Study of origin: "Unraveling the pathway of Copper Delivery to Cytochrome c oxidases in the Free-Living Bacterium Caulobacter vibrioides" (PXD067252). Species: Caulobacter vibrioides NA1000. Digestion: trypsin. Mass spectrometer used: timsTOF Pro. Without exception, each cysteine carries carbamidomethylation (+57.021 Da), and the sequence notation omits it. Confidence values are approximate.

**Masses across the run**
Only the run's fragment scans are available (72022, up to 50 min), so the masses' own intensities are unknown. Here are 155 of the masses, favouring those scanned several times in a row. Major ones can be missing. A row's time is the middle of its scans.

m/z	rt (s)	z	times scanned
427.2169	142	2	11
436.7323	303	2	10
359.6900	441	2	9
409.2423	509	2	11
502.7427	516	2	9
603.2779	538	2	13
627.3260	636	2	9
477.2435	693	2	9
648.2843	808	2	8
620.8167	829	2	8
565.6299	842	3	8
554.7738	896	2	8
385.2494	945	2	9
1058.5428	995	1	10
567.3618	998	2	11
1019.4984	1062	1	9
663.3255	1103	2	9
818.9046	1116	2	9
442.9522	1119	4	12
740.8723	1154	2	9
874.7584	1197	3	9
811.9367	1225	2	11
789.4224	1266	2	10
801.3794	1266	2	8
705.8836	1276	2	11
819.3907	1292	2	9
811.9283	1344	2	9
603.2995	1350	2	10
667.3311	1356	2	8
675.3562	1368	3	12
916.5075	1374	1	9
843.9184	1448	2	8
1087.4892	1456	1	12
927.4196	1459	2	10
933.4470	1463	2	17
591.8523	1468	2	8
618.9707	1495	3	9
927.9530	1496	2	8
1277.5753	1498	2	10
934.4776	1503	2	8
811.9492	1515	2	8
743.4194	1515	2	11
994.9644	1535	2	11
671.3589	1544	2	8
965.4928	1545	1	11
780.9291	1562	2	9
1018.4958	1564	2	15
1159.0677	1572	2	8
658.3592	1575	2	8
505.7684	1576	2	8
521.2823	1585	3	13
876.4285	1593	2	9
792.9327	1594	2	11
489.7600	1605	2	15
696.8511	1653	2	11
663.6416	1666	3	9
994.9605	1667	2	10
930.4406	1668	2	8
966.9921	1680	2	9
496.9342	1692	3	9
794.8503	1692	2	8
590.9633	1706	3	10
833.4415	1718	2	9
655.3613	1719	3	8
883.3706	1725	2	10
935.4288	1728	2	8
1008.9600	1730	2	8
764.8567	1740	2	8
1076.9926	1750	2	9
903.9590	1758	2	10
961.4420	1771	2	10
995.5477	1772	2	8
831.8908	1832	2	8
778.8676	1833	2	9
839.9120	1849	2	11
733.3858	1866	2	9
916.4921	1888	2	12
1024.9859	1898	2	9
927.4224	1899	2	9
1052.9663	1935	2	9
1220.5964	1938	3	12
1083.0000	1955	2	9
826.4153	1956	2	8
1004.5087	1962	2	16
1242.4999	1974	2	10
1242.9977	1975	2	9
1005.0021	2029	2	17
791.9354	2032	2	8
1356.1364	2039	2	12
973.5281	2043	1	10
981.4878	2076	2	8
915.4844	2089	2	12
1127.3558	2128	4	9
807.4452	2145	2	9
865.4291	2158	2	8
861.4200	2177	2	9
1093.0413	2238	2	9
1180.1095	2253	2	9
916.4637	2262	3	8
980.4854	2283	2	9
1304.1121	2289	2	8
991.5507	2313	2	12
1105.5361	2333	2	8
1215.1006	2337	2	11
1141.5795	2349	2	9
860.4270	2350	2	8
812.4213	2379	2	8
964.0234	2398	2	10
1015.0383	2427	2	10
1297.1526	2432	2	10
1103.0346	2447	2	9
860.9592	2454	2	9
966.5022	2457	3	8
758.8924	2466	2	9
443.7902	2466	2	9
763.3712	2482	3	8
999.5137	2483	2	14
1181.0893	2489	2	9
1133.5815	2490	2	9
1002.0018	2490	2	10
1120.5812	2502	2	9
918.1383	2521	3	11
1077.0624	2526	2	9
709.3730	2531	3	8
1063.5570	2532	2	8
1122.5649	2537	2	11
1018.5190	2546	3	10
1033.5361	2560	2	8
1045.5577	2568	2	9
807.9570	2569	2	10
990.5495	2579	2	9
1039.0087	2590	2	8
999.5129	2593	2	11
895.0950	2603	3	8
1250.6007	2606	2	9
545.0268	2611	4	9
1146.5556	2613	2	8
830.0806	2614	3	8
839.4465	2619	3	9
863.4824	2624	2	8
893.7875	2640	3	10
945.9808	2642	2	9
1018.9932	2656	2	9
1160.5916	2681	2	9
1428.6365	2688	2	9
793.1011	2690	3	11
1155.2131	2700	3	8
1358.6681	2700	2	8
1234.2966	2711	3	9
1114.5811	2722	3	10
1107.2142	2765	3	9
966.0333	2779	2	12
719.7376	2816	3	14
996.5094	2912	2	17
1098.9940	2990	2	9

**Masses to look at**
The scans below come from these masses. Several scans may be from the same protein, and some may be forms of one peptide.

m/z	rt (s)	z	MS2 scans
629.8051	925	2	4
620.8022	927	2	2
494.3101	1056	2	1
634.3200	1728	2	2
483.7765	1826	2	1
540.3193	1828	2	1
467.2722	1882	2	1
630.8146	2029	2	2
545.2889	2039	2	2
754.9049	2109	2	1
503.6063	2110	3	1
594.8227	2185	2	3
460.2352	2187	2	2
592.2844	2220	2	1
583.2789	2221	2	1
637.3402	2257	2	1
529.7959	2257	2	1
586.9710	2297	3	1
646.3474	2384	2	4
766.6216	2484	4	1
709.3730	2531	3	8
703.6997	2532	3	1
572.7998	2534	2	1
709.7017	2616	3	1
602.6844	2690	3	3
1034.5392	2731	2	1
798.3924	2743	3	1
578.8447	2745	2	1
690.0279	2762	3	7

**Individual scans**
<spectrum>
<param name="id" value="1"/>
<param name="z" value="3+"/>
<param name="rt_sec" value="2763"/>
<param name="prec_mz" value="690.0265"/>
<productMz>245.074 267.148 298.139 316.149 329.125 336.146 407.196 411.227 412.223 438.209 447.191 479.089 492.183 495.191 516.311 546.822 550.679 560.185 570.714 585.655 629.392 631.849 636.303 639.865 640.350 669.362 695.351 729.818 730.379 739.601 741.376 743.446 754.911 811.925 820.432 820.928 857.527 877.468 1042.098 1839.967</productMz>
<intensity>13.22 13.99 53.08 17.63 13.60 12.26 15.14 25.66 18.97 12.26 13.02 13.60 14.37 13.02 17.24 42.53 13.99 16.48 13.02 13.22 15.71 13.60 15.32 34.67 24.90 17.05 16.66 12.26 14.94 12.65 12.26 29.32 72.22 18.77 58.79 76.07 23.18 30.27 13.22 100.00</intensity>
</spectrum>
What each peak is: 298.139 (b3-H2O), 316.149 (b3), 411.227 (b4-H2O), 516.311 (y4), 546.822 (y9^2+), 629.392 (y5), 639.865 (y11^2+), 743.446 (y6), 754.911 (y13^2+), 811.925 (y14-NH3^2+), 820.432 (y14^2+), 820.928 (y14^2+ iso1), 1839.967 (y16)
Top hit: DLSIMTEGEVHLNIVEIR
Certainty: very high, 99%
Competing matches: n/a

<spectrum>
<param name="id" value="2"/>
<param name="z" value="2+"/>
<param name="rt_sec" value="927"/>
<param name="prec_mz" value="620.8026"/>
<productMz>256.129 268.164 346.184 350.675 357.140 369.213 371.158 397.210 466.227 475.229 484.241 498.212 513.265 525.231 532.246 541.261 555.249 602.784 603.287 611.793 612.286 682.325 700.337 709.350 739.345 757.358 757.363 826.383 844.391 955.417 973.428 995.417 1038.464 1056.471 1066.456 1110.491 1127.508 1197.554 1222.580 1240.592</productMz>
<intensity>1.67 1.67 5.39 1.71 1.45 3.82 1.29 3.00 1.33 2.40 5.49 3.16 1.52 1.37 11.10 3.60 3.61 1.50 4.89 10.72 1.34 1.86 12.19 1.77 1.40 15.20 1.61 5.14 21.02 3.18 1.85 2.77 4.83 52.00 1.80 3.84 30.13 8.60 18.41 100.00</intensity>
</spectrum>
What each peak is: 268.164 (b3), 346.184 (y4), 350.675 (y8^2+), 357.140 (internal T[Dehydrated]ESG), 369.213 (a4), 371.158 (internal AT[Dehydrated]ES), 397.210 (b4), 466.227 (b5-H2O), 475.229 (y5), 484.241 (b5), 513.265 (a6), 532.246 (y6), 541.261 (b6), 555.249 (y13-H2O^2+), 603.287 (y7), 611.793 (parent-H2O^2+), 612.286 (parent-NH3^2+), 682.325 (y8-H2O), 700.337 (y8), 709.350 (b8), 739.345 (y9-H2O), 757.358 (y9), 826.383 (y10-H2O), 844.391 (y10), 955.417 (y11-H2O), 973.428 (y11), 1038.464 (y12-H2O), 1056.471 (y12), 1110.491 (y13-NH3), 1127.508 (y13), 1240.592 (parent)
Top hit: LAT[Dehydrated]ESGPAGEGGGR
Certainty: high, 85%
Competing matches: LATE[Dehydrated]SGPAGEGGGR, very low, 5%
Localization is not certain.

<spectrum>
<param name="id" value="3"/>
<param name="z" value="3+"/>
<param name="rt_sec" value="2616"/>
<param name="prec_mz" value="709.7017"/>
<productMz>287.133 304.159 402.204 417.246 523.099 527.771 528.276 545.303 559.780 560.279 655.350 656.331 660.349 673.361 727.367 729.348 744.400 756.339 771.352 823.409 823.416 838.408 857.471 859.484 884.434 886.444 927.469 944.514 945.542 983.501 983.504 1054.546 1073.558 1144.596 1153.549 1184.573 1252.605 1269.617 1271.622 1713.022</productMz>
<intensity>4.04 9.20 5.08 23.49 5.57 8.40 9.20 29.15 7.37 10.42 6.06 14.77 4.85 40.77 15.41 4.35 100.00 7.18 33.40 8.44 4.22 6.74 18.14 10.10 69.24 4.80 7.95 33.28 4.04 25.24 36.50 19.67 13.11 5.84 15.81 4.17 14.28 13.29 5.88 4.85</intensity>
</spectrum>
What each peak is: 287.133 (y2-NH3), 304.159 (y2), 417.246 (y3), 527.771 (b10^2+), 528.276 (y4-NH3), 545.303 (y4), 655.350 (y5-H2O), 656.331 (y5-NH3), 673.361 (y5), 727.367 (y6-NH3), 744.400 (y6), 771.352 (b7), 884.434 (b8), 944.514 (y8), 983.504 (b9), 1054.546 (b10), 1073.558 (y9), 1144.596 (y10), 1252.605 (b12-H2O)
Top hit: KPETDAQ[Deamidated]LVAESIAQQLER
Certainty: high, 90%
Competing matches: n/a

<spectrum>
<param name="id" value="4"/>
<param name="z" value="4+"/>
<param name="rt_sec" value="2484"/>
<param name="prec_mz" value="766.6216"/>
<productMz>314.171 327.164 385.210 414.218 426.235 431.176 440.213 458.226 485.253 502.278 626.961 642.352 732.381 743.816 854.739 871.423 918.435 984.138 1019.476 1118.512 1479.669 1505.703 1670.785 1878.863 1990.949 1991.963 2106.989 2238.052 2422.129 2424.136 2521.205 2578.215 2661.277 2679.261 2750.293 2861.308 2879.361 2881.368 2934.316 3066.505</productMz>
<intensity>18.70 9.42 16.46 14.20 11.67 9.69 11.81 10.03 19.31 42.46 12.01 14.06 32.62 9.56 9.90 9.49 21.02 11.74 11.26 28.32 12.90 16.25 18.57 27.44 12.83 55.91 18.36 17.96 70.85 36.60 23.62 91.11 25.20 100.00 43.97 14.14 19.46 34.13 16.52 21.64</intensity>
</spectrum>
What each peak is: 314.171 (b3), 385.210 (b4), 431.176 (internal SVED), 485.253 (y4-NH3), 502.278 (y4), 626.961 (y17^3+), 642.352 (b7), 732.381 (y6), 854.739 (b25^3+), 871.423 (y16^2+), 984.138 (y28^3+), 1019.476 (y9), 1118.512 (y20^2+), 1670.785 (y15), 1878.863 (y17), 1991.963 (y18), 2106.989 (y19), 2422.129 (y22), 2521.205 (y23), 2578.215 (y24), 2661.277 (y25-H2O), 2679.261 (y25), 2750.293 (y26), 2861.308 (y27-H2O), 2879.361 (y27)
Top hit: LAEATGVSVEDIHAWTLGGHGDDMVPMVR
Certainty: very high, 99%
Competing matches: n/a

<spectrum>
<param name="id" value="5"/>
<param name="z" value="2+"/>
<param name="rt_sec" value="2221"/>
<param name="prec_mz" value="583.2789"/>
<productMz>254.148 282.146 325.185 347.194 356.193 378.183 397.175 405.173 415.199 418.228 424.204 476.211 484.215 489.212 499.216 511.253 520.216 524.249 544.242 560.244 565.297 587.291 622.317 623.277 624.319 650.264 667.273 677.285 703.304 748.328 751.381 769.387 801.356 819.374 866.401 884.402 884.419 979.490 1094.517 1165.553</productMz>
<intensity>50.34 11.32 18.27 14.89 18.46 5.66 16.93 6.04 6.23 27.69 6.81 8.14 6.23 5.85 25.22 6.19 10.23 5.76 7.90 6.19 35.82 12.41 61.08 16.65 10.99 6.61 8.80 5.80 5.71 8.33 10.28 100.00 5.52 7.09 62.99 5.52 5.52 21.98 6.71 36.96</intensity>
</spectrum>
What each peak is: 282.146 (b3-H2O), 347.194 (y3), 397.175 (b4), 415.199 (internal ID[Dehydrated]FG), 418.228 (y4), 544.242 (b5), 565.297 (y5), 622.317 (y6), 748.328 (b7), 751.381 (y7-H2O), 769.387 (y7), 801.356 (b8-H2O), 819.374 (b8), 866.401 (y8), 979.490 (y9), 1094.517 (y10), 1165.553 (parent)
Top hit: ADID[Dehydrated]FGFAEAK
Certainty: moderate, 80%
Competing matches: AD[Dehydrated]IDFGFAEAK, very low, 5%
Localization is not certain.

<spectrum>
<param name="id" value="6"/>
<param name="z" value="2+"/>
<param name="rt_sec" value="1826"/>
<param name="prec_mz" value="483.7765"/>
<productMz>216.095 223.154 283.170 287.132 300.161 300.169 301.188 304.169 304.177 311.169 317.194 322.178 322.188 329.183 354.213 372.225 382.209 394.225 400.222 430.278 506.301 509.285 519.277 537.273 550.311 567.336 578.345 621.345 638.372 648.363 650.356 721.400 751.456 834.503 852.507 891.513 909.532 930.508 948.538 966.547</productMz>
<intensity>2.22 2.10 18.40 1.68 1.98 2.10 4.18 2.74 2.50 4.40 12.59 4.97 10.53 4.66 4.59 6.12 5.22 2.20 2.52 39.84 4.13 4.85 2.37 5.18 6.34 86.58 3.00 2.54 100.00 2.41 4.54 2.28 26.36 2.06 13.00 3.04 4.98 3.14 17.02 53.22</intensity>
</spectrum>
What each peak is: 216.095 (b3), 300.169 (y3-NH3), 301.188 (a4), 311.169 (b4-H2O), 317.194 (y3), 322.188 (internal LAH), 329.183 (b4), 372.225 (a5), 382.209 (b5-H2O), 400.222 (b5), 430.278 (y4), 509.285 (a6), 519.277 (b6-H2O), 537.273 (b6), 550.311 (y5-NH3), 567.336 (y5), 621.345 (y6-NH3), 638.372 (y6), 650.356 (b7), 721.400 (b8), 751.456 (y7), 834.503 (y8-H2O), 852.507 (y8), 891.513 (y9-H2O), 909.532 (y9), 966.547 (parent)
Top hit: GGTLAHIAAR
Certainty: very high, 99%
Competing matches: n/a

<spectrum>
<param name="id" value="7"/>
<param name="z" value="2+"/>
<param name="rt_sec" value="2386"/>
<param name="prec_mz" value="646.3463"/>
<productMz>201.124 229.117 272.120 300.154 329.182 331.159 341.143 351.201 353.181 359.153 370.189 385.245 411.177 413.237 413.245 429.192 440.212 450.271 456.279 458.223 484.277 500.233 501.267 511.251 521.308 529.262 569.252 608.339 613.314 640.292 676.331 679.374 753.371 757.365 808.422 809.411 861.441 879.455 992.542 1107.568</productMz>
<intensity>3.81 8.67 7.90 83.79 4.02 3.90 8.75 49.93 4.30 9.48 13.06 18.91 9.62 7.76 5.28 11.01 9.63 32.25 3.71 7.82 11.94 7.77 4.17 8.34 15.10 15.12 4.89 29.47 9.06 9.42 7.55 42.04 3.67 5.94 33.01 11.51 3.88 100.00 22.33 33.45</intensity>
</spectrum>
What each peak is: 201.124 (internal LD-CO), 229.117 (internal LD), 300.154 (b3), 329.182 (internal ASAV), 351.201 (y3), 359.153 (internal AEAS), 385.245 (a4), 413.237 (b4), 450.271 (y4), 456.279 (a5), 484.277 (b5), 521.308 (y5), 608.339 (y6), 613.314 (b6), 679.374 (y7), 753.371 (b8-H2O), 808.422 (y8), 861.441 (y9-H2O), 879.455 (y9), 992.542 (y10), 1107.568 (y11)
Top hit: ALDIAEASAVFGK
Certainty: very high, 99%
Competing matches: n/a

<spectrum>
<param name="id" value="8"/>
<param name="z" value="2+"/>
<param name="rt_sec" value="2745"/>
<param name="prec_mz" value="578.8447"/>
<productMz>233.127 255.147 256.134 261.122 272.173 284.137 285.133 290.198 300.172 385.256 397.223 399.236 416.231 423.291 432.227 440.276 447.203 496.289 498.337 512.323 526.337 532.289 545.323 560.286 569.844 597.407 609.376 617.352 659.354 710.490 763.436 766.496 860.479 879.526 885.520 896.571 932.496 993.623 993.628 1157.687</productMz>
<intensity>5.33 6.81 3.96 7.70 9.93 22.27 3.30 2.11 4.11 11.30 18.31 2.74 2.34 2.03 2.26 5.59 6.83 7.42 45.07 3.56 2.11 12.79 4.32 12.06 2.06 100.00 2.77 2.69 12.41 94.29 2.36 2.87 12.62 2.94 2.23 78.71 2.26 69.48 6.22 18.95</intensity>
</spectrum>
What each peak is: 233.127 (a2), 255.147 (y2-NH3), 261.122 (b2), 272.173 (y2), 284.137 (internal PW), 300.172 (internal WL), 385.256 (y3), 397.223 (internal PWL), 399.236 (internal WLV), 440.276 (y7-NH3^2+), 447.203 (b3), 496.289 (internal PWLV), 498.337 (y4), 512.323 (internal WLVL), 532.289 (a4), 560.286 (b4), 569.844 (parent-H2O^2+), 597.407 (y5), 609.376 (internal PWLVL), 659.354 (b5), 710.490 (y6), 885.520 (b7), 896.571 (y7), 993.623 (y8)
Top hit: YPWLVLLPR
Certainty: low, 50%
Competing matches: YPWLVLIPR, low, 50%
Leucine and isoleucine cannot be told apart here.

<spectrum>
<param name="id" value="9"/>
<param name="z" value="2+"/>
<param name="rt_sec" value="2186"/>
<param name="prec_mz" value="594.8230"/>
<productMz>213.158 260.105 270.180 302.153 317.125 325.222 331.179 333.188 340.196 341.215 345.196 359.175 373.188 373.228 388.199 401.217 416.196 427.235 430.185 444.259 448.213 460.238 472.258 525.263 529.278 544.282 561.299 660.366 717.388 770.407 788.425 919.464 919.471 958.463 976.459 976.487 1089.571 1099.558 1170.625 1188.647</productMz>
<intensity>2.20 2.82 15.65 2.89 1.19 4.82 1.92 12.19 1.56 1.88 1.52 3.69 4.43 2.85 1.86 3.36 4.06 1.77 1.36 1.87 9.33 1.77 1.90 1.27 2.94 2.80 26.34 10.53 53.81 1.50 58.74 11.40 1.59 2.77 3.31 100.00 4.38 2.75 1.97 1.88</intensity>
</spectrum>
What each peak is: 213.158 (b2), 260.105 (internal GMA), 270.180 (b3), 302.153 (internal IGM), 317.125 (internal GMAG), 333.188 (y3), 341.215 (internal AGVL), 359.175 (internal MAGV), 373.188 (internal IGMA), 373.228 (a4), 401.217 (b4), 448.213 (y4), 460.238 (y9^2+), 472.258 (b5), 529.278 (b6), 561.299 (y5), 660.366 (y6), 717.388 (y7), 770.407 (y8-H2O), 788.425 (y8), 919.464 (y9), 976.487 (y10), 1089.571 (y11)
Top hit: VIGMAGVLDSAR
Certainty: very high, 99%
Competing matches: n/a

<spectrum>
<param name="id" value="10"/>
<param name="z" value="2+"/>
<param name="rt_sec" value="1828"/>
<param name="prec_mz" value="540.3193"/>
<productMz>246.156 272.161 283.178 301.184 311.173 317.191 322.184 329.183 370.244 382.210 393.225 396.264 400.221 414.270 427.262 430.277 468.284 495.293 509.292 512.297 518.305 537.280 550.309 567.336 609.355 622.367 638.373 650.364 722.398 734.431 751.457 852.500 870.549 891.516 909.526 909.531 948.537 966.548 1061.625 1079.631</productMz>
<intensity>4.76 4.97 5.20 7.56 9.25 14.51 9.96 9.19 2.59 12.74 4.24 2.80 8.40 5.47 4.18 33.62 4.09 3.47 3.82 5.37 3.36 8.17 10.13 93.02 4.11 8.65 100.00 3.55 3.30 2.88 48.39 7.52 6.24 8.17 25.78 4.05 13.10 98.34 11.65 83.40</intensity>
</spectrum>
Relative to scan 6, the neutral mass is about 113.09 Da heavier. Shared peaks include that scan's y3, y4, y5, y6, y7, y8 and y9. Shifted by that mass: scan 6's b3 to 329.183 (b4 here), b6 to 650.364 (b7 here).
What each peak is: 246.156 (y2), 272.161 (internal GTL), 311.173 (b4-H2O), 317.191 (y3), 329.183 (b4), 393.225 (internal AHIA), 430.277 (y4), 495.293 (b6-H2O), 550.309 (y5-NH3), 567.336 (y5), 622.367 (a7), 638.373 (y6), 650.364 (b7), 734.431 (y7-NH3), 751.457 (y7), 852.500 (y8), 891.516 (y9-H2O), 909.526 (y9), 948.537 (y10-H2O), 966.548 (y10), 1079.631 (parent)
Top hit: IGGTLAHIAAR
Certainty: very high, 99%
Competing matches: n/a

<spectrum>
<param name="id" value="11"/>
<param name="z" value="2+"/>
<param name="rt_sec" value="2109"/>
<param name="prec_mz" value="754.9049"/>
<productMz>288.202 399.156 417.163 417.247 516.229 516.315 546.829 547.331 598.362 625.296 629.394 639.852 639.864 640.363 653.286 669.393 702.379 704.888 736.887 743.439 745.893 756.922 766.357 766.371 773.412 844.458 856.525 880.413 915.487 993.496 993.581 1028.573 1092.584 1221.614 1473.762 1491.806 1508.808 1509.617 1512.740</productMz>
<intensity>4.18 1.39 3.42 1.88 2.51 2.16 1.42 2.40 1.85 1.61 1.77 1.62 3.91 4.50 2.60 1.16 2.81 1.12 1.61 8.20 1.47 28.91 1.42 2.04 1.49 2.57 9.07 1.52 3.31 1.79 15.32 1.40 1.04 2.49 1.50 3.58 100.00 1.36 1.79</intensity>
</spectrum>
Against scan 1, the neutral mass is about 559.26 Da lighter. The peaks in common include scan 1's y4, y5, y6, y9^2+ and y11^2+.
What each peak is: 288.202 (y2), 417.163 (b4), 417.247 (y3), 516.229 (b5), 516.315 (y4), 546.829 (y9^2+), 625.296 (a6), 629.394 (y5), 639.864 (y11^2+), 640.363 (y11^2+ iso1), 653.286 (b6), 743.439 (y6), 745.893 (parent-H2O^2+), 766.371 (b7), 856.525 (y7), 880.413 (b8), 993.496 (b9), 993.581 (y8), 1221.614 (b11), 1508.808 (parent)
Top hit: TEGEVHLNIVEIR
Certainty: very high, 99%
Competing matches: n/a

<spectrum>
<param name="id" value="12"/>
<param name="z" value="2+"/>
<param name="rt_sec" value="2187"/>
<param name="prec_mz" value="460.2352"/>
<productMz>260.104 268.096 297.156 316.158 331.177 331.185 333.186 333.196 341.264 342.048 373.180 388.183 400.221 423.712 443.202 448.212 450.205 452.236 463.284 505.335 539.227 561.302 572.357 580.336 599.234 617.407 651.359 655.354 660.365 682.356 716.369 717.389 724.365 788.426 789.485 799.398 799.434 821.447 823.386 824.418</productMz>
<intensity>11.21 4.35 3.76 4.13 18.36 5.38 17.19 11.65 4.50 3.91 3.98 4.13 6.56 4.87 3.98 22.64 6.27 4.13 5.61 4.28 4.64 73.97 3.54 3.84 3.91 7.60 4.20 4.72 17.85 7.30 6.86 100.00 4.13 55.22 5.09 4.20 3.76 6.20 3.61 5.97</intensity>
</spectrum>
Relative to scan 9, the neutral mass is about 269.18 Da lighter. The peaks in common include scan 9's y3, y4, y5, y6, y7 and y8. Shifted by that mass: scan 9's b6 to 260.104 (b3 here).
What each peak is: 260.104 (b3), 316.158 (y3-NH3), 333.186 (y3), 448.212 (y4), 561.302 (y5), 660.365 (y6), 717.389 (y7), 788.426 (y8)
Top hit: MAGVLDSAR
Certainty: very high, 99%
Competing matches: n/a

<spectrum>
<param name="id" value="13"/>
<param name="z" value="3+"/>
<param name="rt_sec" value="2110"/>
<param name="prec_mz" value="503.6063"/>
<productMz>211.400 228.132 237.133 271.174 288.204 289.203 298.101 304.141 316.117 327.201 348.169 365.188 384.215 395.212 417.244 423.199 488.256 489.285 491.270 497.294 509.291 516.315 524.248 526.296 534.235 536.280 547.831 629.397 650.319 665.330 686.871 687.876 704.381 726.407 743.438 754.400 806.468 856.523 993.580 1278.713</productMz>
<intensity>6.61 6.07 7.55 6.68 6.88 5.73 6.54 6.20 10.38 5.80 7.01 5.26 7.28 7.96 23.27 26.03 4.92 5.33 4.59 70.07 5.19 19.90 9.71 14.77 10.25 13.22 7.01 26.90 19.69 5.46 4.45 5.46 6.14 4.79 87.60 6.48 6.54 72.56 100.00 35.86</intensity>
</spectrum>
The same neutral mass as scan 11, at another charge and at about the same time. Recurring here: that scan's y2, y3, y4, y5, y6, y7 and y8.
What each peak is: 228.132 (internal LN), 237.133 (internal VH), 271.174 (y2-NH3), 288.204 (y2), 327.201 (internal NIV), 417.244 (y3), 423.199 (internal GEVH), 497.294 (y8^2+), 516.315 (y4), 629.397 (y5), 704.381 (y12^2+), 726.407 (y6-NH3), 743.438 (y6), 856.523 (y7), 993.580 (y8), 1278.713 (y11)
Top hit: TEGEVHLNIVEIR
Certainty: very high, 99%
Competing matches: n/a

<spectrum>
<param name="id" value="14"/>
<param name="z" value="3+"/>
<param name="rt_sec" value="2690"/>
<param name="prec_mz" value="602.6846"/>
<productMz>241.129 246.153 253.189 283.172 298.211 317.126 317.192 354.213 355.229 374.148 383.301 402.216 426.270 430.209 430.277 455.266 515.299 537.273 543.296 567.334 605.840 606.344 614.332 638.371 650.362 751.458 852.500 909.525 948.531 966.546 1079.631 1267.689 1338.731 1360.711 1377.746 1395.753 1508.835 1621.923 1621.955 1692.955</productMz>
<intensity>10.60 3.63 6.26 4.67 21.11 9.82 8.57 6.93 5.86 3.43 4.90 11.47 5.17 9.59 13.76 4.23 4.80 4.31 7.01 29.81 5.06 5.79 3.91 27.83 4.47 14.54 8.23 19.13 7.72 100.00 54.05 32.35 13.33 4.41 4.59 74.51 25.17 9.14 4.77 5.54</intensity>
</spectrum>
Compared with scan 10, this peptide measures about 726.41 Da heavier. The peaks in common include that scan's y3, y4, y5, y6, y7, y8, y9 and y10.
What each peak is: 246.153 (y2), 298.211 (b3), 317.126 (internal GAGM), 317.192 (y3), 430.277 (y4), 455.266 (y9^2+), 567.334 (y5), 605.840 (y12^2+), 606.344 (y12^2+ iso1), 638.371 (y6), 751.458 (y7), 852.500 (y8), 909.525 (y9), 948.531 (y10-H2O), 966.546 (y10), 1079.631 (y11), 1267.689 (y13), 1338.731 (y14), 1377.746 (y15-H2O), 1395.753 (y15), 1508.835 (y16), 1621.923 (y17), 1692.955 (y18)
Top hit: IALIGAGMIGGTLAHIAAR
Certainty: very high, 99%
Competing matches: n/a

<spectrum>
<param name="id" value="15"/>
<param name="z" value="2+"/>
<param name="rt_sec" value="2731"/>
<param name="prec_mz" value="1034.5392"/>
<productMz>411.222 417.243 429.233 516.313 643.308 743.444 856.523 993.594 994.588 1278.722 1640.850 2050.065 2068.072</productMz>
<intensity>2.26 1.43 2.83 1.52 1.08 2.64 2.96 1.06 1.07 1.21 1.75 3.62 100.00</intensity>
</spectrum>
Relative to scan 13, the neutral mass is about 559.27 Da heavier. Shared peaks include scan 13's y3, y4, y6, y7, y8 and y11.
What each peak is: 411.222 (b4-H2O), 417.243 (y3), 429.233 (b4), 516.313 (y4), 643.308 (b6-H2O), 743.444 (y6), 856.523 (y7), 993.594 (y8), 1278.722 (y11), 2068.072 (parent)
Top hit: DLSIMTEGEVHLNIVEIR
Certainty: high, 90%
Competing matches: n/a

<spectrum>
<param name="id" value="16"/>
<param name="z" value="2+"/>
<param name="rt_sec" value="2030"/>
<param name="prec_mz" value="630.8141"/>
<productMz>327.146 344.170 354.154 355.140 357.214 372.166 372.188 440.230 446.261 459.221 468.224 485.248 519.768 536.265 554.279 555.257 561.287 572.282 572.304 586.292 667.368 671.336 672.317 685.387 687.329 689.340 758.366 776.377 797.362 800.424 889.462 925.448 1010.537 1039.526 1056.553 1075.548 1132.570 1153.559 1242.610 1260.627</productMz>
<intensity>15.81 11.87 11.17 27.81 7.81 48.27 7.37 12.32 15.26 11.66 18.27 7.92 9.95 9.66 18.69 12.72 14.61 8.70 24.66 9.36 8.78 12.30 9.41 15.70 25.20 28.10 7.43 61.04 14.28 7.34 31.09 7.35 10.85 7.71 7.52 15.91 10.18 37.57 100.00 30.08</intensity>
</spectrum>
What each peak is: 344.170 (a3), 354.154 (b3-H2O), 355.140 (b3-NH3), 357.214 (internal DKL), 372.166 (b3), 372.188 (internal QDK), 446.261 (y4), 459.221 (internal SQDK), 468.224 (b4-NH3), 485.248 (b4), 519.768 (b9-H2O^2+), 554.279 (b5-H2O), 555.257 (b5-NH3), 561.287 (y5), 572.282 (b5), 586.292 (b10^2+), 671.336 (y6-H2O), 672.317 (y6-NH3), 689.340 (y6), 758.366 (y7-H2O), 776.377 (y7), 797.362 (b7-H2O), 889.462 (y8), 925.448 (b8-H2O), 1039.526 (b9-NH3), 1056.553 (b9), 1075.548 (y9), 1132.570 (y10), 1153.559 (b10-H2O), 1260.627 (parent)
Top hit: QGWLSQDKLDA
Certainty: very high, 99%
Competing matches: n/a

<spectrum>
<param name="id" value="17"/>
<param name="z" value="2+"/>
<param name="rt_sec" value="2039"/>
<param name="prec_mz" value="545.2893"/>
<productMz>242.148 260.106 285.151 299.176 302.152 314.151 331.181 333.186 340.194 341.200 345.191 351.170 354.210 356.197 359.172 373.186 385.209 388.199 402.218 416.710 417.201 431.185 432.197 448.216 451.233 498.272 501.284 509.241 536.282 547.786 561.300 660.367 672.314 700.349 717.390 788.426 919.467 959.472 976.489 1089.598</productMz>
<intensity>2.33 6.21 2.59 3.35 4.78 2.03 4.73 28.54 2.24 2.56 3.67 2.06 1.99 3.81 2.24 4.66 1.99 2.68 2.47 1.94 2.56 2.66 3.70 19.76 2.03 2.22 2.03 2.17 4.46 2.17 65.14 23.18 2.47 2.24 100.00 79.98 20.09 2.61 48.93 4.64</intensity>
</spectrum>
Against scan 9, this peptide measures about 99.07 Da lighter. Shared peaks include scan 9's y3, y4, y5, y6, y7, y8, y9 and y10. Moved by the same mass: scan 9's b4 to 302.152 (b3 here), b5 to 373.186 (b4 here).
What each peak is: 260.106 (internal GMA), 302.152 (b3), 333.186 (y3), 359.172 (internal MAGV), 373.186 (b4), 385.209 (internal GVLD), 431.185 (y4-NH3), 448.216 (y4), 451.233 (y9-H2O^2+), 536.282 (parent-H2O^2+), 561.300 (y5), 660.367 (y6), 717.390 (y7), 788.426 (y8), 919.467 (y9), 976.489 (y10)
Top hit: IGMAGVLDSAR
Certainty: very high, 99%
Competing matches: n/a

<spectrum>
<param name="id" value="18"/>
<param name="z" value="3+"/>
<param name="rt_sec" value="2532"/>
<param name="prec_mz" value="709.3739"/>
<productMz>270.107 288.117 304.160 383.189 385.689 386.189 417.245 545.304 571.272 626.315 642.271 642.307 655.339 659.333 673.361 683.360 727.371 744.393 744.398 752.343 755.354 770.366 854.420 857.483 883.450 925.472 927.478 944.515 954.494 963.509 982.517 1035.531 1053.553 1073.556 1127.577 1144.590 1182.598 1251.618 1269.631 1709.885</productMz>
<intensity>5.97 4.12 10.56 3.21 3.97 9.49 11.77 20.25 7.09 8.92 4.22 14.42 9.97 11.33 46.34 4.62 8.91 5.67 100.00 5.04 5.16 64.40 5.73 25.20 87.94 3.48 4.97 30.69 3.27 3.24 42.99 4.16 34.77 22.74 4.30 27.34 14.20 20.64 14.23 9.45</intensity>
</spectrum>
Against scan 3, the neutral mass is about 0.98 Da lighter. Shared peaks include that scan's y2, y3, y4, y5, y6, y8, y9 and y10. Moved by the same mass: that scan's b7 to 770.366, b8 to 883.450, b9 to 982.517, b10 to 1053.553.
What each peak is: 270.107 (internal TDA-H2O), 288.117 (internal TDA), 304.160 (y2), 385.689 (b7^2+), 417.245 (y3), 545.304 (y4), 571.272 (b5), 626.315 (b12-H2O^2+), 642.271 (internal PETDAQ), 642.307 (b6), 673.361 (y5), 744.398 (y6), 770.366 (b7), 857.483 (y7), 883.450 (b8), 944.515 (y8), 982.517 (b9), 1053.553 (b10), 1073.556 (y9), 1127.577 (y10-NH3), 1144.590 (y10), 1182.598 (b11), 1251.618 (b12-H2O), 1269.631 (b12)
Top hit: KPETDAQLVAESIAQQLER
Certainty: very high, 99%
Competing matches: n/a

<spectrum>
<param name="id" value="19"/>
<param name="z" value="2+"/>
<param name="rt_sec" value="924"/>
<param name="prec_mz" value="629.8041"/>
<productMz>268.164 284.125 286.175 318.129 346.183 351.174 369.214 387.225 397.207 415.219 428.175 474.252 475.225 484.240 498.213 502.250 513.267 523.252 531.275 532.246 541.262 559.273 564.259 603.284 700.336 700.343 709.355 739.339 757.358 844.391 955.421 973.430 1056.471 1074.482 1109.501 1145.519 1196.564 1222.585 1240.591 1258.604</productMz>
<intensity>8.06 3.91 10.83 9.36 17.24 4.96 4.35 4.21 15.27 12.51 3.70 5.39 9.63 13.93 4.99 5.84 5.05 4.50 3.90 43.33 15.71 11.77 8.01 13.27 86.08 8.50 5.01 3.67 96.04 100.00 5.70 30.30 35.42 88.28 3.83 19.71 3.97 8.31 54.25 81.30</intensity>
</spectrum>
Against scan 2, this peptide measures about 18.00 Da heavier. The peaks in common include that scan's y4, y5, y6, y7, y8, y9, y10 and y11. Moved by the same mass: that scan's b3 to 286.175, b4 to 415.219, b5 to 502.250, b6 to 559.273, y12 to 1074.482.
What each peak is: 268.164 (b3-H2O), 286.175 (b3), 318.129 (internal TES), 346.183 (y4), 387.225 (a4), 397.207 (b4-H2O), 415.219 (b4), 474.252 (a5), 475.225 (y5), 484.240 (b5-H2O), 502.250 (b5), 531.275 (a6), 532.246 (y6), 541.262 (b6-H2O), 559.273 (b6), 564.259 (y13-H2O^2+), 603.284 (y7), 700.336 (y8), 709.355 (b8-H2O), 757.358 (y9), 844.391 (y10), 955.421 (y11-H2O), 973.430 (y11), 1056.471 (y12-H2O), 1074.482 (y12), 1145.519 (y13), 1258.604 (parent)
Top hit: LATESGPAGEGGGR
Certainty: very high, 99%
Competing matches: n/a

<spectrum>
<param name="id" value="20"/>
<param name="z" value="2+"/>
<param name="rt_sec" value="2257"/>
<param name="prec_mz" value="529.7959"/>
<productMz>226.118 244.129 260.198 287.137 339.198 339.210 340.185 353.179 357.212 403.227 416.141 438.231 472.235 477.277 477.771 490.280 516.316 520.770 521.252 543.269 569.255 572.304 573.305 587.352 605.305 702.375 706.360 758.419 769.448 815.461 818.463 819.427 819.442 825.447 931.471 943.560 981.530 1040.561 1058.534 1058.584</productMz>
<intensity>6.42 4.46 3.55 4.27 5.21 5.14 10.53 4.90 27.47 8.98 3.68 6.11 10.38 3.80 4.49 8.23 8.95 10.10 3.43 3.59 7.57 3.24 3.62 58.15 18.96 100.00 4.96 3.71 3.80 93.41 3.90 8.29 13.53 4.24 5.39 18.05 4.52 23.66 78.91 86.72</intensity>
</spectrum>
What each peak is: 226.118 (b2-H2O), 244.129 (b2), 287.137 (y2-NH3), 339.198 (b3-H2O), 340.185 (b3-NH3), 357.212 (b3), 403.227 (y3), 472.235 (b4), 516.316 (y4), 543.269 (b5), 587.352 (y5), 702.375 (y6), 815.461 (y7), 943.560 (y8), 1058.584 (parent)
Top hit: DKLDAIVER
Certainty: very high, 99%
Competing matches: n/a

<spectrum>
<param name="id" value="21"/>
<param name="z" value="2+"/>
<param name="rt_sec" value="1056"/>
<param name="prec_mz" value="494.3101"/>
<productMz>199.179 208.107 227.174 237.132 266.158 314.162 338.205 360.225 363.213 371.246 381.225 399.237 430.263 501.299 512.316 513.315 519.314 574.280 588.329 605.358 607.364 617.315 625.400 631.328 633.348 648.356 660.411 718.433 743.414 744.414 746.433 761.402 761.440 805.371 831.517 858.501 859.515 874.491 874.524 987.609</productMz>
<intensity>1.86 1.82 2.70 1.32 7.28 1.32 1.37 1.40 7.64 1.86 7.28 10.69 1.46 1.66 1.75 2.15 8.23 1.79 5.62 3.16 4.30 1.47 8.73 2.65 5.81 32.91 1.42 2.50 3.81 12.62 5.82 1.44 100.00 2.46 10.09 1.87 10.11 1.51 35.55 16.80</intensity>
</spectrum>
What each peak is: none made
Top hit: none found

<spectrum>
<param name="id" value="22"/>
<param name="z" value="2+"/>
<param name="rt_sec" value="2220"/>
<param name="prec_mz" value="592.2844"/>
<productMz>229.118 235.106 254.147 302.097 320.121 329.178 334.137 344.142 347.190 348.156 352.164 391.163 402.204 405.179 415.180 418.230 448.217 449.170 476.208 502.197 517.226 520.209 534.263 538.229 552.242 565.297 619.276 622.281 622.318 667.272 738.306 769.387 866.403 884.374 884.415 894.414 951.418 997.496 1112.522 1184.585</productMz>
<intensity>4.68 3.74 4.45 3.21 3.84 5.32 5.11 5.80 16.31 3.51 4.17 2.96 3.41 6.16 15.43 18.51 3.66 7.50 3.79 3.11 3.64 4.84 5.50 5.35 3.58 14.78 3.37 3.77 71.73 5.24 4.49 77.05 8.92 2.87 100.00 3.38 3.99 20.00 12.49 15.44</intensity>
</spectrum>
What each peak is: 229.118 (internal DI), 320.121 (internal DFG), 329.178 (y3-H2O), 344.142 (internal DID), 347.190 (y3), 348.156 (internal FAE), 352.164 (internal FGF), 405.179 (internal GFAE), 415.180 (b4), 418.230 (y4), 565.297 (y5), 619.276 (b6), 622.318 (y6), 769.387 (y7), 866.403 (y8-H2O), 884.415 (y8), 997.496 (y9), 1112.522 (y10)
Top hit: ADIDFGFAEAK
Certainty: very high, 99%
Competing matches: n/a

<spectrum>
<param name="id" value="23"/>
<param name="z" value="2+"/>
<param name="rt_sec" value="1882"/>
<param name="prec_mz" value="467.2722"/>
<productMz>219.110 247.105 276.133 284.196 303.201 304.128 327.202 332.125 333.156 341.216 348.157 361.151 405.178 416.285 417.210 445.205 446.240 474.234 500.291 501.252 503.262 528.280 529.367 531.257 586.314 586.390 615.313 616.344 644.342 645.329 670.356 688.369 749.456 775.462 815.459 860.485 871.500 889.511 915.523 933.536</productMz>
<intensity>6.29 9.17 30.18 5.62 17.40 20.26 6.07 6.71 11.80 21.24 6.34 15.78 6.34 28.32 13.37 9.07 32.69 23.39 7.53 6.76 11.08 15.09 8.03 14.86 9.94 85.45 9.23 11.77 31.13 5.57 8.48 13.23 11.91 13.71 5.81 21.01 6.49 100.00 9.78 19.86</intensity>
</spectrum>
What each peak is: 284.196 (internal GII), 303.201 (y3), 304.128 (internal T[Dehydrated]YG), 341.216 (internal GIIG), 348.157 (b3), 405.178 (b4), 416.285 (y4), 417.210 (internal T[Dehydrated]YGI), 529.367 (y5), 586.390 (y6), 670.356 (b7-H2O), 688.369 (b7), 749.456 (y7), 815.459 (y8-NH3), 933.536 (parent)
Top hit: TT[Dehydrated]YGIIGVK
Certainty: low, 50%
Competing matches: T[Dehydrated]TYGIIGVK, low, 40%
Localization is not certain.

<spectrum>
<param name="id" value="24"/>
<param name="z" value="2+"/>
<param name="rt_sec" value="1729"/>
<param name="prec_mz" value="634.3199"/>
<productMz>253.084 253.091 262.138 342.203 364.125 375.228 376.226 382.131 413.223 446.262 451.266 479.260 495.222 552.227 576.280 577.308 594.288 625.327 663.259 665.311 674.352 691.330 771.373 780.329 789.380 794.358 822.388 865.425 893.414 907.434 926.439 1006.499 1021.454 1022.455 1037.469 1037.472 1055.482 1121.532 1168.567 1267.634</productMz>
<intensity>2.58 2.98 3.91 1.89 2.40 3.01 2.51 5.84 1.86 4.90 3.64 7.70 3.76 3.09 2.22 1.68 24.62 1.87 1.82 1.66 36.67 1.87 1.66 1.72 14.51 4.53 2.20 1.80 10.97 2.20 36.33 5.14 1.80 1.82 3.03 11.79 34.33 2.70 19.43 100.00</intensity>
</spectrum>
What each peak is: 253.091 (internal HD), 262.138 (y2), 342.203 (b3), 375.228 (y3), 413.223 (internal PMAL), 446.262 (y4), 451.266 (a4), 479.260 (b4), 495.222 (internal LEHD), 576.280 (b5-H2O), 577.308 (y5), 594.288 (b5), 625.327 (parent-H2O^2+), 674.352 (y6), 691.330 (b6), 771.373 (y7-H2O), 789.380 (y7), 822.388 (b7), 865.425 (a8), 893.414 (b8), 926.439 (y8), 1006.499 (b9), 1037.472 (y9-H2O), 1055.482 (y9), 1121.532 (b10), 1168.567 (y10), 1267.634 (parent)
Top hit: VLEHDPMALDK
Certainty: very high, 99%
Competing matches: n/a

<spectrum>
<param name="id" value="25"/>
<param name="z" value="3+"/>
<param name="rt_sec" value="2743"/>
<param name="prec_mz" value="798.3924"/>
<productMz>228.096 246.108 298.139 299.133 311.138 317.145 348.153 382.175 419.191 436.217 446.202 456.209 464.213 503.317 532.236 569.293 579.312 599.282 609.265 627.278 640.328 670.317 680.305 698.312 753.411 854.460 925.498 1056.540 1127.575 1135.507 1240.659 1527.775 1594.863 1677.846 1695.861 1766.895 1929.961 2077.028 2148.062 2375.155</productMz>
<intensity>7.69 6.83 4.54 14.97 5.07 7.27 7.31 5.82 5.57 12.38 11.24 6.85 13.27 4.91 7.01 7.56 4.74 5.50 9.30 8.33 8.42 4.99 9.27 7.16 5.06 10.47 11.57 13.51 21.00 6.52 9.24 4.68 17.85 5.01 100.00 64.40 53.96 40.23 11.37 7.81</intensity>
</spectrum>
What each peak is: 228.096 (b3-H2O), 246.108 (b3), 298.139 (internal PAE), 299.133 (b4-H2O), 311.138 (internal FY), 317.145 (b4), 382.175 (internal AFY), 436.217 (a5), 446.202 (b5-H2O), 456.209 (internal PAESA), 464.213 (b5), 503.317 (y4), 569.293 (internal PAESAI), 599.282 (a6), 609.265 (b6-H2O), 627.278 (b6), 670.317 (a7), 680.305 (b7-H2O), 698.312 (b7), 753.411 (y6), 854.460 (y7), 925.498 (y8), 1056.540 (y9), 1127.575 (y10), 1135.507 (b12-H2O), 1240.659 (y11), 1527.775 (y14), 1677.846 (y16-H2O), 1695.861 (y16), 1766.895 (y17), 1929.961 (y18), 2077.028 (y19), 2148.062 (y20)
Top hit: TGSAFYAPAESAIAMATSYLKDK
Certainty: very high, 99%
Competing matches: n/a

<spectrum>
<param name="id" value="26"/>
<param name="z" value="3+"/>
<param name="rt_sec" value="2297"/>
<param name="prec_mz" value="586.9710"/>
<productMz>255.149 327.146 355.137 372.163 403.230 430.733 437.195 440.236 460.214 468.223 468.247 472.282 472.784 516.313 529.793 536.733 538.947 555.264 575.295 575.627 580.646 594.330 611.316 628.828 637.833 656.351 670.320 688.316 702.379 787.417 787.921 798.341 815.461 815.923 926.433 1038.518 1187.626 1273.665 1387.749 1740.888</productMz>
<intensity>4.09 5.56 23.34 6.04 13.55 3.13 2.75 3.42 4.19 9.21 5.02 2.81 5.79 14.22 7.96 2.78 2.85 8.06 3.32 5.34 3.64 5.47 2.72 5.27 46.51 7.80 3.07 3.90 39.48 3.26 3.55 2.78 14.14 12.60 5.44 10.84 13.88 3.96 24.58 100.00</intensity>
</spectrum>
Relative to scan 16, the neutral mass is about 498.28 Da heavier. The peaks in common include that scan's b3. Shifted by that mass: scan 16's y6 to 1187.626 (y10 here), y8 to 1387.749 (y12 here).
What each peak is: 355.137 (b3-NH3), 372.163 (b3), 403.230 (y3), 468.223 (b4-NH3), 472.282 (y8^2+), 516.313 (y4), 529.793 (y9^2+), 555.264 (b5-NH3), 628.828 (y11-H2O^2+), 637.833 (y11^2+), 702.379 (y6), 787.417 (y13^2+), 787.921 (y13^2+ iso1), 798.341 (b7-H2O), 815.461 (y7), 815.923 (y14^2+), 926.433 (b8-H2O), 1187.626 (y10), 1387.749 (y12)
Top hit: QGWLSQ[Deamidated]DKLDAIVER
Certainty: very high, 99%
Competing matches: n/a

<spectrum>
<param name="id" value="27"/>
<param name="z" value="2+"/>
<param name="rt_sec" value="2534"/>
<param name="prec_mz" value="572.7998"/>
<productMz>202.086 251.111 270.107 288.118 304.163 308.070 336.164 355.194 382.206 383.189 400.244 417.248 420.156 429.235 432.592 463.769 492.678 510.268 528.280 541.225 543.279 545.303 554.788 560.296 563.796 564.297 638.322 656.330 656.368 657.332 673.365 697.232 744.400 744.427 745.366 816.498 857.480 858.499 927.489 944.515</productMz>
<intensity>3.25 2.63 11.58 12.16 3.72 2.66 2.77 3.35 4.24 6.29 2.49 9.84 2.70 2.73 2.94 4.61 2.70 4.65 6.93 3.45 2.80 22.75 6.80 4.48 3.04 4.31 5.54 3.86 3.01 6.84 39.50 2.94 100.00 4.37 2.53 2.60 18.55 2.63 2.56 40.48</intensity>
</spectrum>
Against scan 18, this peptide measures about 981.51 Da lighter. The peaks in common include that scan's y2, y3, y4, y5, y6, y7 and y8. Shifted by that mass: scan 18's b12 to 288.118 (b3 here).
What each peak is: 270.107 (b3-H2O), 288.118 (b3), 304.163 (y2), 383.189 (b4-H2O), 417.248 (y3), 528.280 (y4-NH3), 545.303 (y4), 563.796 (parent-H2O^2+), 564.297 (parent-NH3^2+), 656.330 (y5-NH3), 673.365 (y5), 744.400 (y6), 857.480 (y7), 927.489 (y8-NH3), 944.515 (y8)
Top hit: AESIAQQLER
Certainty: very high, 99%
Competing matches: n/a

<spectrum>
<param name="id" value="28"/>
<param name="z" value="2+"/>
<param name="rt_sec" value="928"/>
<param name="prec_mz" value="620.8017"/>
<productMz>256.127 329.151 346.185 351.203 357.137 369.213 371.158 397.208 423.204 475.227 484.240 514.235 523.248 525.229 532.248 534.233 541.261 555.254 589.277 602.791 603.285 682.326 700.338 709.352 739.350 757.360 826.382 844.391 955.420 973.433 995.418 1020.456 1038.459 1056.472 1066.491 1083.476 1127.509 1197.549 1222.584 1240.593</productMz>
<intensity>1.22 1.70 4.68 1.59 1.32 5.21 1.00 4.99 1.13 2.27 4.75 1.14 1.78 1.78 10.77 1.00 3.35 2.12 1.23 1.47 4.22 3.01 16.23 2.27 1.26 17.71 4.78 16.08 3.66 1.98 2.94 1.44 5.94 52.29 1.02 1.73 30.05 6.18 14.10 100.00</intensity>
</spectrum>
Same precursor as scan 2 and at about the same time. Shared peaks include that scan's y6, y7, y8, y9, y10, y11, y12 and y13.
What each peak is: 346.185 (y4), 369.213 (a4), 371.158 (internal AT[Dehydrated]ES), 397.208 (b4), 475.227 (y5), 484.240 (b5), 514.235 (y6-H2O), 523.248 (b6-H2O), 532.248 (y6), 541.261 (b6), 555.254 (y13-H2O^2+), 603.285 (y7), 682.326 (y8-H2O), 700.338 (y8), 709.352 (b8), 739.350 (y9-H2O), 757.360 (y9), 826.382 (y10-H2O), 844.391 (y10), 955.420 (y11-H2O), 973.433 (y11), 1038.459 (y12-H2O), 1056.472 (y12), 1127.509 (y13), 1240.593 (parent)
Top hit: LAT[Dehydrated]ESGPAGEGGGR
Certainty: high, 85%
Competing matches: n/a

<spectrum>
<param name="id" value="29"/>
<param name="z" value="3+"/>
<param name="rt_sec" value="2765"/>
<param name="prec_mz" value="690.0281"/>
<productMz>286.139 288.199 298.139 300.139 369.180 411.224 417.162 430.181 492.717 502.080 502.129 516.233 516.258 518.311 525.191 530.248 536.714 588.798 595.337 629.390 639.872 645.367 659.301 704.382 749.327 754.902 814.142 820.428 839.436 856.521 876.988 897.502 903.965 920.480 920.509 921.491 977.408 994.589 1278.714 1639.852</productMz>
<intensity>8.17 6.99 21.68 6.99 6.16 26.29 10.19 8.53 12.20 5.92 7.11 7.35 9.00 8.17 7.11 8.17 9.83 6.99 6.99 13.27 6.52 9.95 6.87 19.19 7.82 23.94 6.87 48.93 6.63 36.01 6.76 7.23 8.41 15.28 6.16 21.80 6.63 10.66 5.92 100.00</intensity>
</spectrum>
Same precursor as scan 1 and at about the same time. Shared peaks include scan 1's y5, y11^2+, y13^2+ and y14^2+.
What each peak is: 286.139 (internal GEV), 288.199 (y2), 298.139 (b3-H2O), 411.224 (b4-H2O), 417.162 (internal TEGE), 629.390 (y5), 639.872 (y11^2+), 704.382 (y12^2+), 754.902 (y13^2+), 820.428 (y14^2+), 856.521 (y7), 920.480 (y16^2+), 1278.714 (y11), 1639.852 (y14)
Top hit: DLSIMTEGEVHLNIVEIR
Certainty: high, 90%
Competing matches: n/a

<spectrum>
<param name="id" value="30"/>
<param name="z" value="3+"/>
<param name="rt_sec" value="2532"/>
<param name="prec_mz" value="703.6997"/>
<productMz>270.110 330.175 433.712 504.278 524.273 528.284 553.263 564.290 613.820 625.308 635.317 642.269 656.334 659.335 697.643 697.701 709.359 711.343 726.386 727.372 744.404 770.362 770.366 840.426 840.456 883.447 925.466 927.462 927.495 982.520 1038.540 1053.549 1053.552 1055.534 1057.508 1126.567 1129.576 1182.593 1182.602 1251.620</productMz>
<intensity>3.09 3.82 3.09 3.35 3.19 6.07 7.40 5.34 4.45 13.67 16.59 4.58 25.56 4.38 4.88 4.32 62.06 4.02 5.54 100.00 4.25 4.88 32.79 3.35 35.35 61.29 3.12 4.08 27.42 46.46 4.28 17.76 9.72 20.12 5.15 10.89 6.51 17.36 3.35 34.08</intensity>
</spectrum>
Compared with scan 18, this peptide measures about 17.02 Da lighter. The peaks in common include scan 18's b7, b8, b9, b10 and b11. Moved by the same mass: scan 18's y5 to 656.334, y6 to 727.372, y7 to 840.456, y8 to 927.495.
What each peak is: 433.712 (b8-NH3^2+), 553.263 (b5-H2O), 564.290 (y10^2+), 613.820 (y11^2+), 635.317 (b12^2+), 642.269 (internal PETDAQ), 656.334 (y5), 697.701 (parent-H2O^3+), 709.359 (y6-H2O), 727.372 (y6), 770.366 (b7), 840.456 (y7), 883.447 (b8), 927.495 (y8), 982.520 (b9), 1053.552 (b10), 1182.602 (b11), 1251.620 (b12-H2O)
Top hit: KPETDAQLVAESIAQQ[Ammonia-loss]LER
Certainty: low, 55%
Competing matches: KPETDAQLVAESIAQ[Ammonia-loss]QLER, very low, 15%
Localization is not certain.

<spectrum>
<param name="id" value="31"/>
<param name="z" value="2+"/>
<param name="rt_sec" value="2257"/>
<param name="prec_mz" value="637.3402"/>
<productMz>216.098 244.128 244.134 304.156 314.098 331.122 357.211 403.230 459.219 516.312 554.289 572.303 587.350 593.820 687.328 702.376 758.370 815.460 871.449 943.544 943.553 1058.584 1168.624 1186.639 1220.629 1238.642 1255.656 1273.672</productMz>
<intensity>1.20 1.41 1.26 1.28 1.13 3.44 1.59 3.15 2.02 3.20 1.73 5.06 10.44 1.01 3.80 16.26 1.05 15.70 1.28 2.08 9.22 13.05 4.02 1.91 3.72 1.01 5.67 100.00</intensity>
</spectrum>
Against scan 20, the neutral mass is about 215.09 Da heavier. The peaks in common include that scan's y3, y4, y5, y6, y7 and y8. Moved by the same mass: scan 20's b2 to 459.219 (b4 here), b3 to 572.303 (b5 here), b4 to 687.328 (b6 here), b5 to 758.370 (b7 here).
What each peak is: 216.098 (b2), 244.128 (internal DK), 314.098 (b3-NH3), 331.122 (b3), 357.211 (internal DKL), 403.230 (y3), 459.219 (b4), 516.312 (y4), 554.289 (b5-H2O), 572.303 (b5), 587.350 (y5), 593.820 (y10^2+), 687.328 (b6), 702.376 (y6), 758.370 (b7), 815.460 (y7), 871.449 (b8), 943.553 (y8), 1058.584 (y9), 1168.624 (y10-H2O), 1186.639 (y10), 1273.672 (parent)
Top hit: SQDKLDAIVER
Certainty: very high, 99%
Competing matches: n/a

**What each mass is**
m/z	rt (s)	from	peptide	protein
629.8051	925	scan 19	LATESGPAGEGGGR	rpsC
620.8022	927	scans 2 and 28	LAT[Dehydrated]ESGPAGEGGGR	rpsC
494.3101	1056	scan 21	not assigned	-
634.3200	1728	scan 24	VLEHDPMALDK	rpsC
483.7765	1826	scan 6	GGTLAHIAAR	mdh
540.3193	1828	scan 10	IGGTLAHIAAR	mdh
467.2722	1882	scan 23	TT[Dehydrated]YGIIGVK (site uncertain)	rpsC
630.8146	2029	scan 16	QGWLSQDKLDA	mdh
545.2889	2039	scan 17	IGMAGVLDSAR	mdh
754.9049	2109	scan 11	TEGEVHLNIVEIR	rpsC
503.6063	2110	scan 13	TEGEVHLNIVEIR	rpsC
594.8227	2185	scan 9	VIGMAGVLDSAR	mdh
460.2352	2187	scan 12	MAGVLDSAR	mdh
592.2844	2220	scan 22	ADIDFGFAEAK	rpsC
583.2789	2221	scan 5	ADID[Dehydrated]FGFAEAK (site uncertain)	rpsC
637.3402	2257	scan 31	SQDKLDAIVER	mdh
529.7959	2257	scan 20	DKLDAIVER	mdh
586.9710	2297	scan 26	QGWLSQ[Deamidated]DKLDAIVER	mdh
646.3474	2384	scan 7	ALDIAEASAVFGK	mdh
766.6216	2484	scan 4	LAEATGVSVEDIHAWTLGGHGDDMVPMVR	mdh
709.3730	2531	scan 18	KPETDAQLVAESIAQQLER	rpsC
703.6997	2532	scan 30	KPETDAQLVAESIAQQ[Ammonia-loss]LER (uncertain)	rpsC, if the peptide is right
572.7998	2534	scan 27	AESIAQQLER	rpsC
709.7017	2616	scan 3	KPETDAQ[Deamidated]LVAESIAQQLER	rpsC
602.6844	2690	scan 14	IALIGAGMIGGTLAHIAAR	mdh
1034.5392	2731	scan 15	DLSIMTEGEVHLNIVEIR	rpsC
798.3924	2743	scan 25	TGSAFYAPAESAIAMATSYLKDK	mdh
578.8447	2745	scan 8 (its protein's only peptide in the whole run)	YPWLVLLPR (I or L uncertain)	HIT1 protein (A0A0H3CE99) (rests on one peptide)
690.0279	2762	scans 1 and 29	DLSIMTEGEVHLNIVEIR	rpsC

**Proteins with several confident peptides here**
- Scans 1, 2, 3, 5, 11, 13, 15, 18, 19, 22, 23, 24, 27, 28 and 29: 8 peptides of Small ribosomal subunit protein uS3 (rpsC, B8H4E0). These scans cover residues 90-126, 180-199, 207-217 and 219-232 of its 250 residues. Scan 30 may belong here too.
- Scans 4, 6, 7, 9, 10, 12, 14, 16, 17, 20, 25, 26 and 31: 13 peptides of Malate dehydrogenase (mdh, B8GVT2). These scans cover residues 6-24, 44-56, 141-152, 157-185, 200-214 and 228-250 of its 320 residues.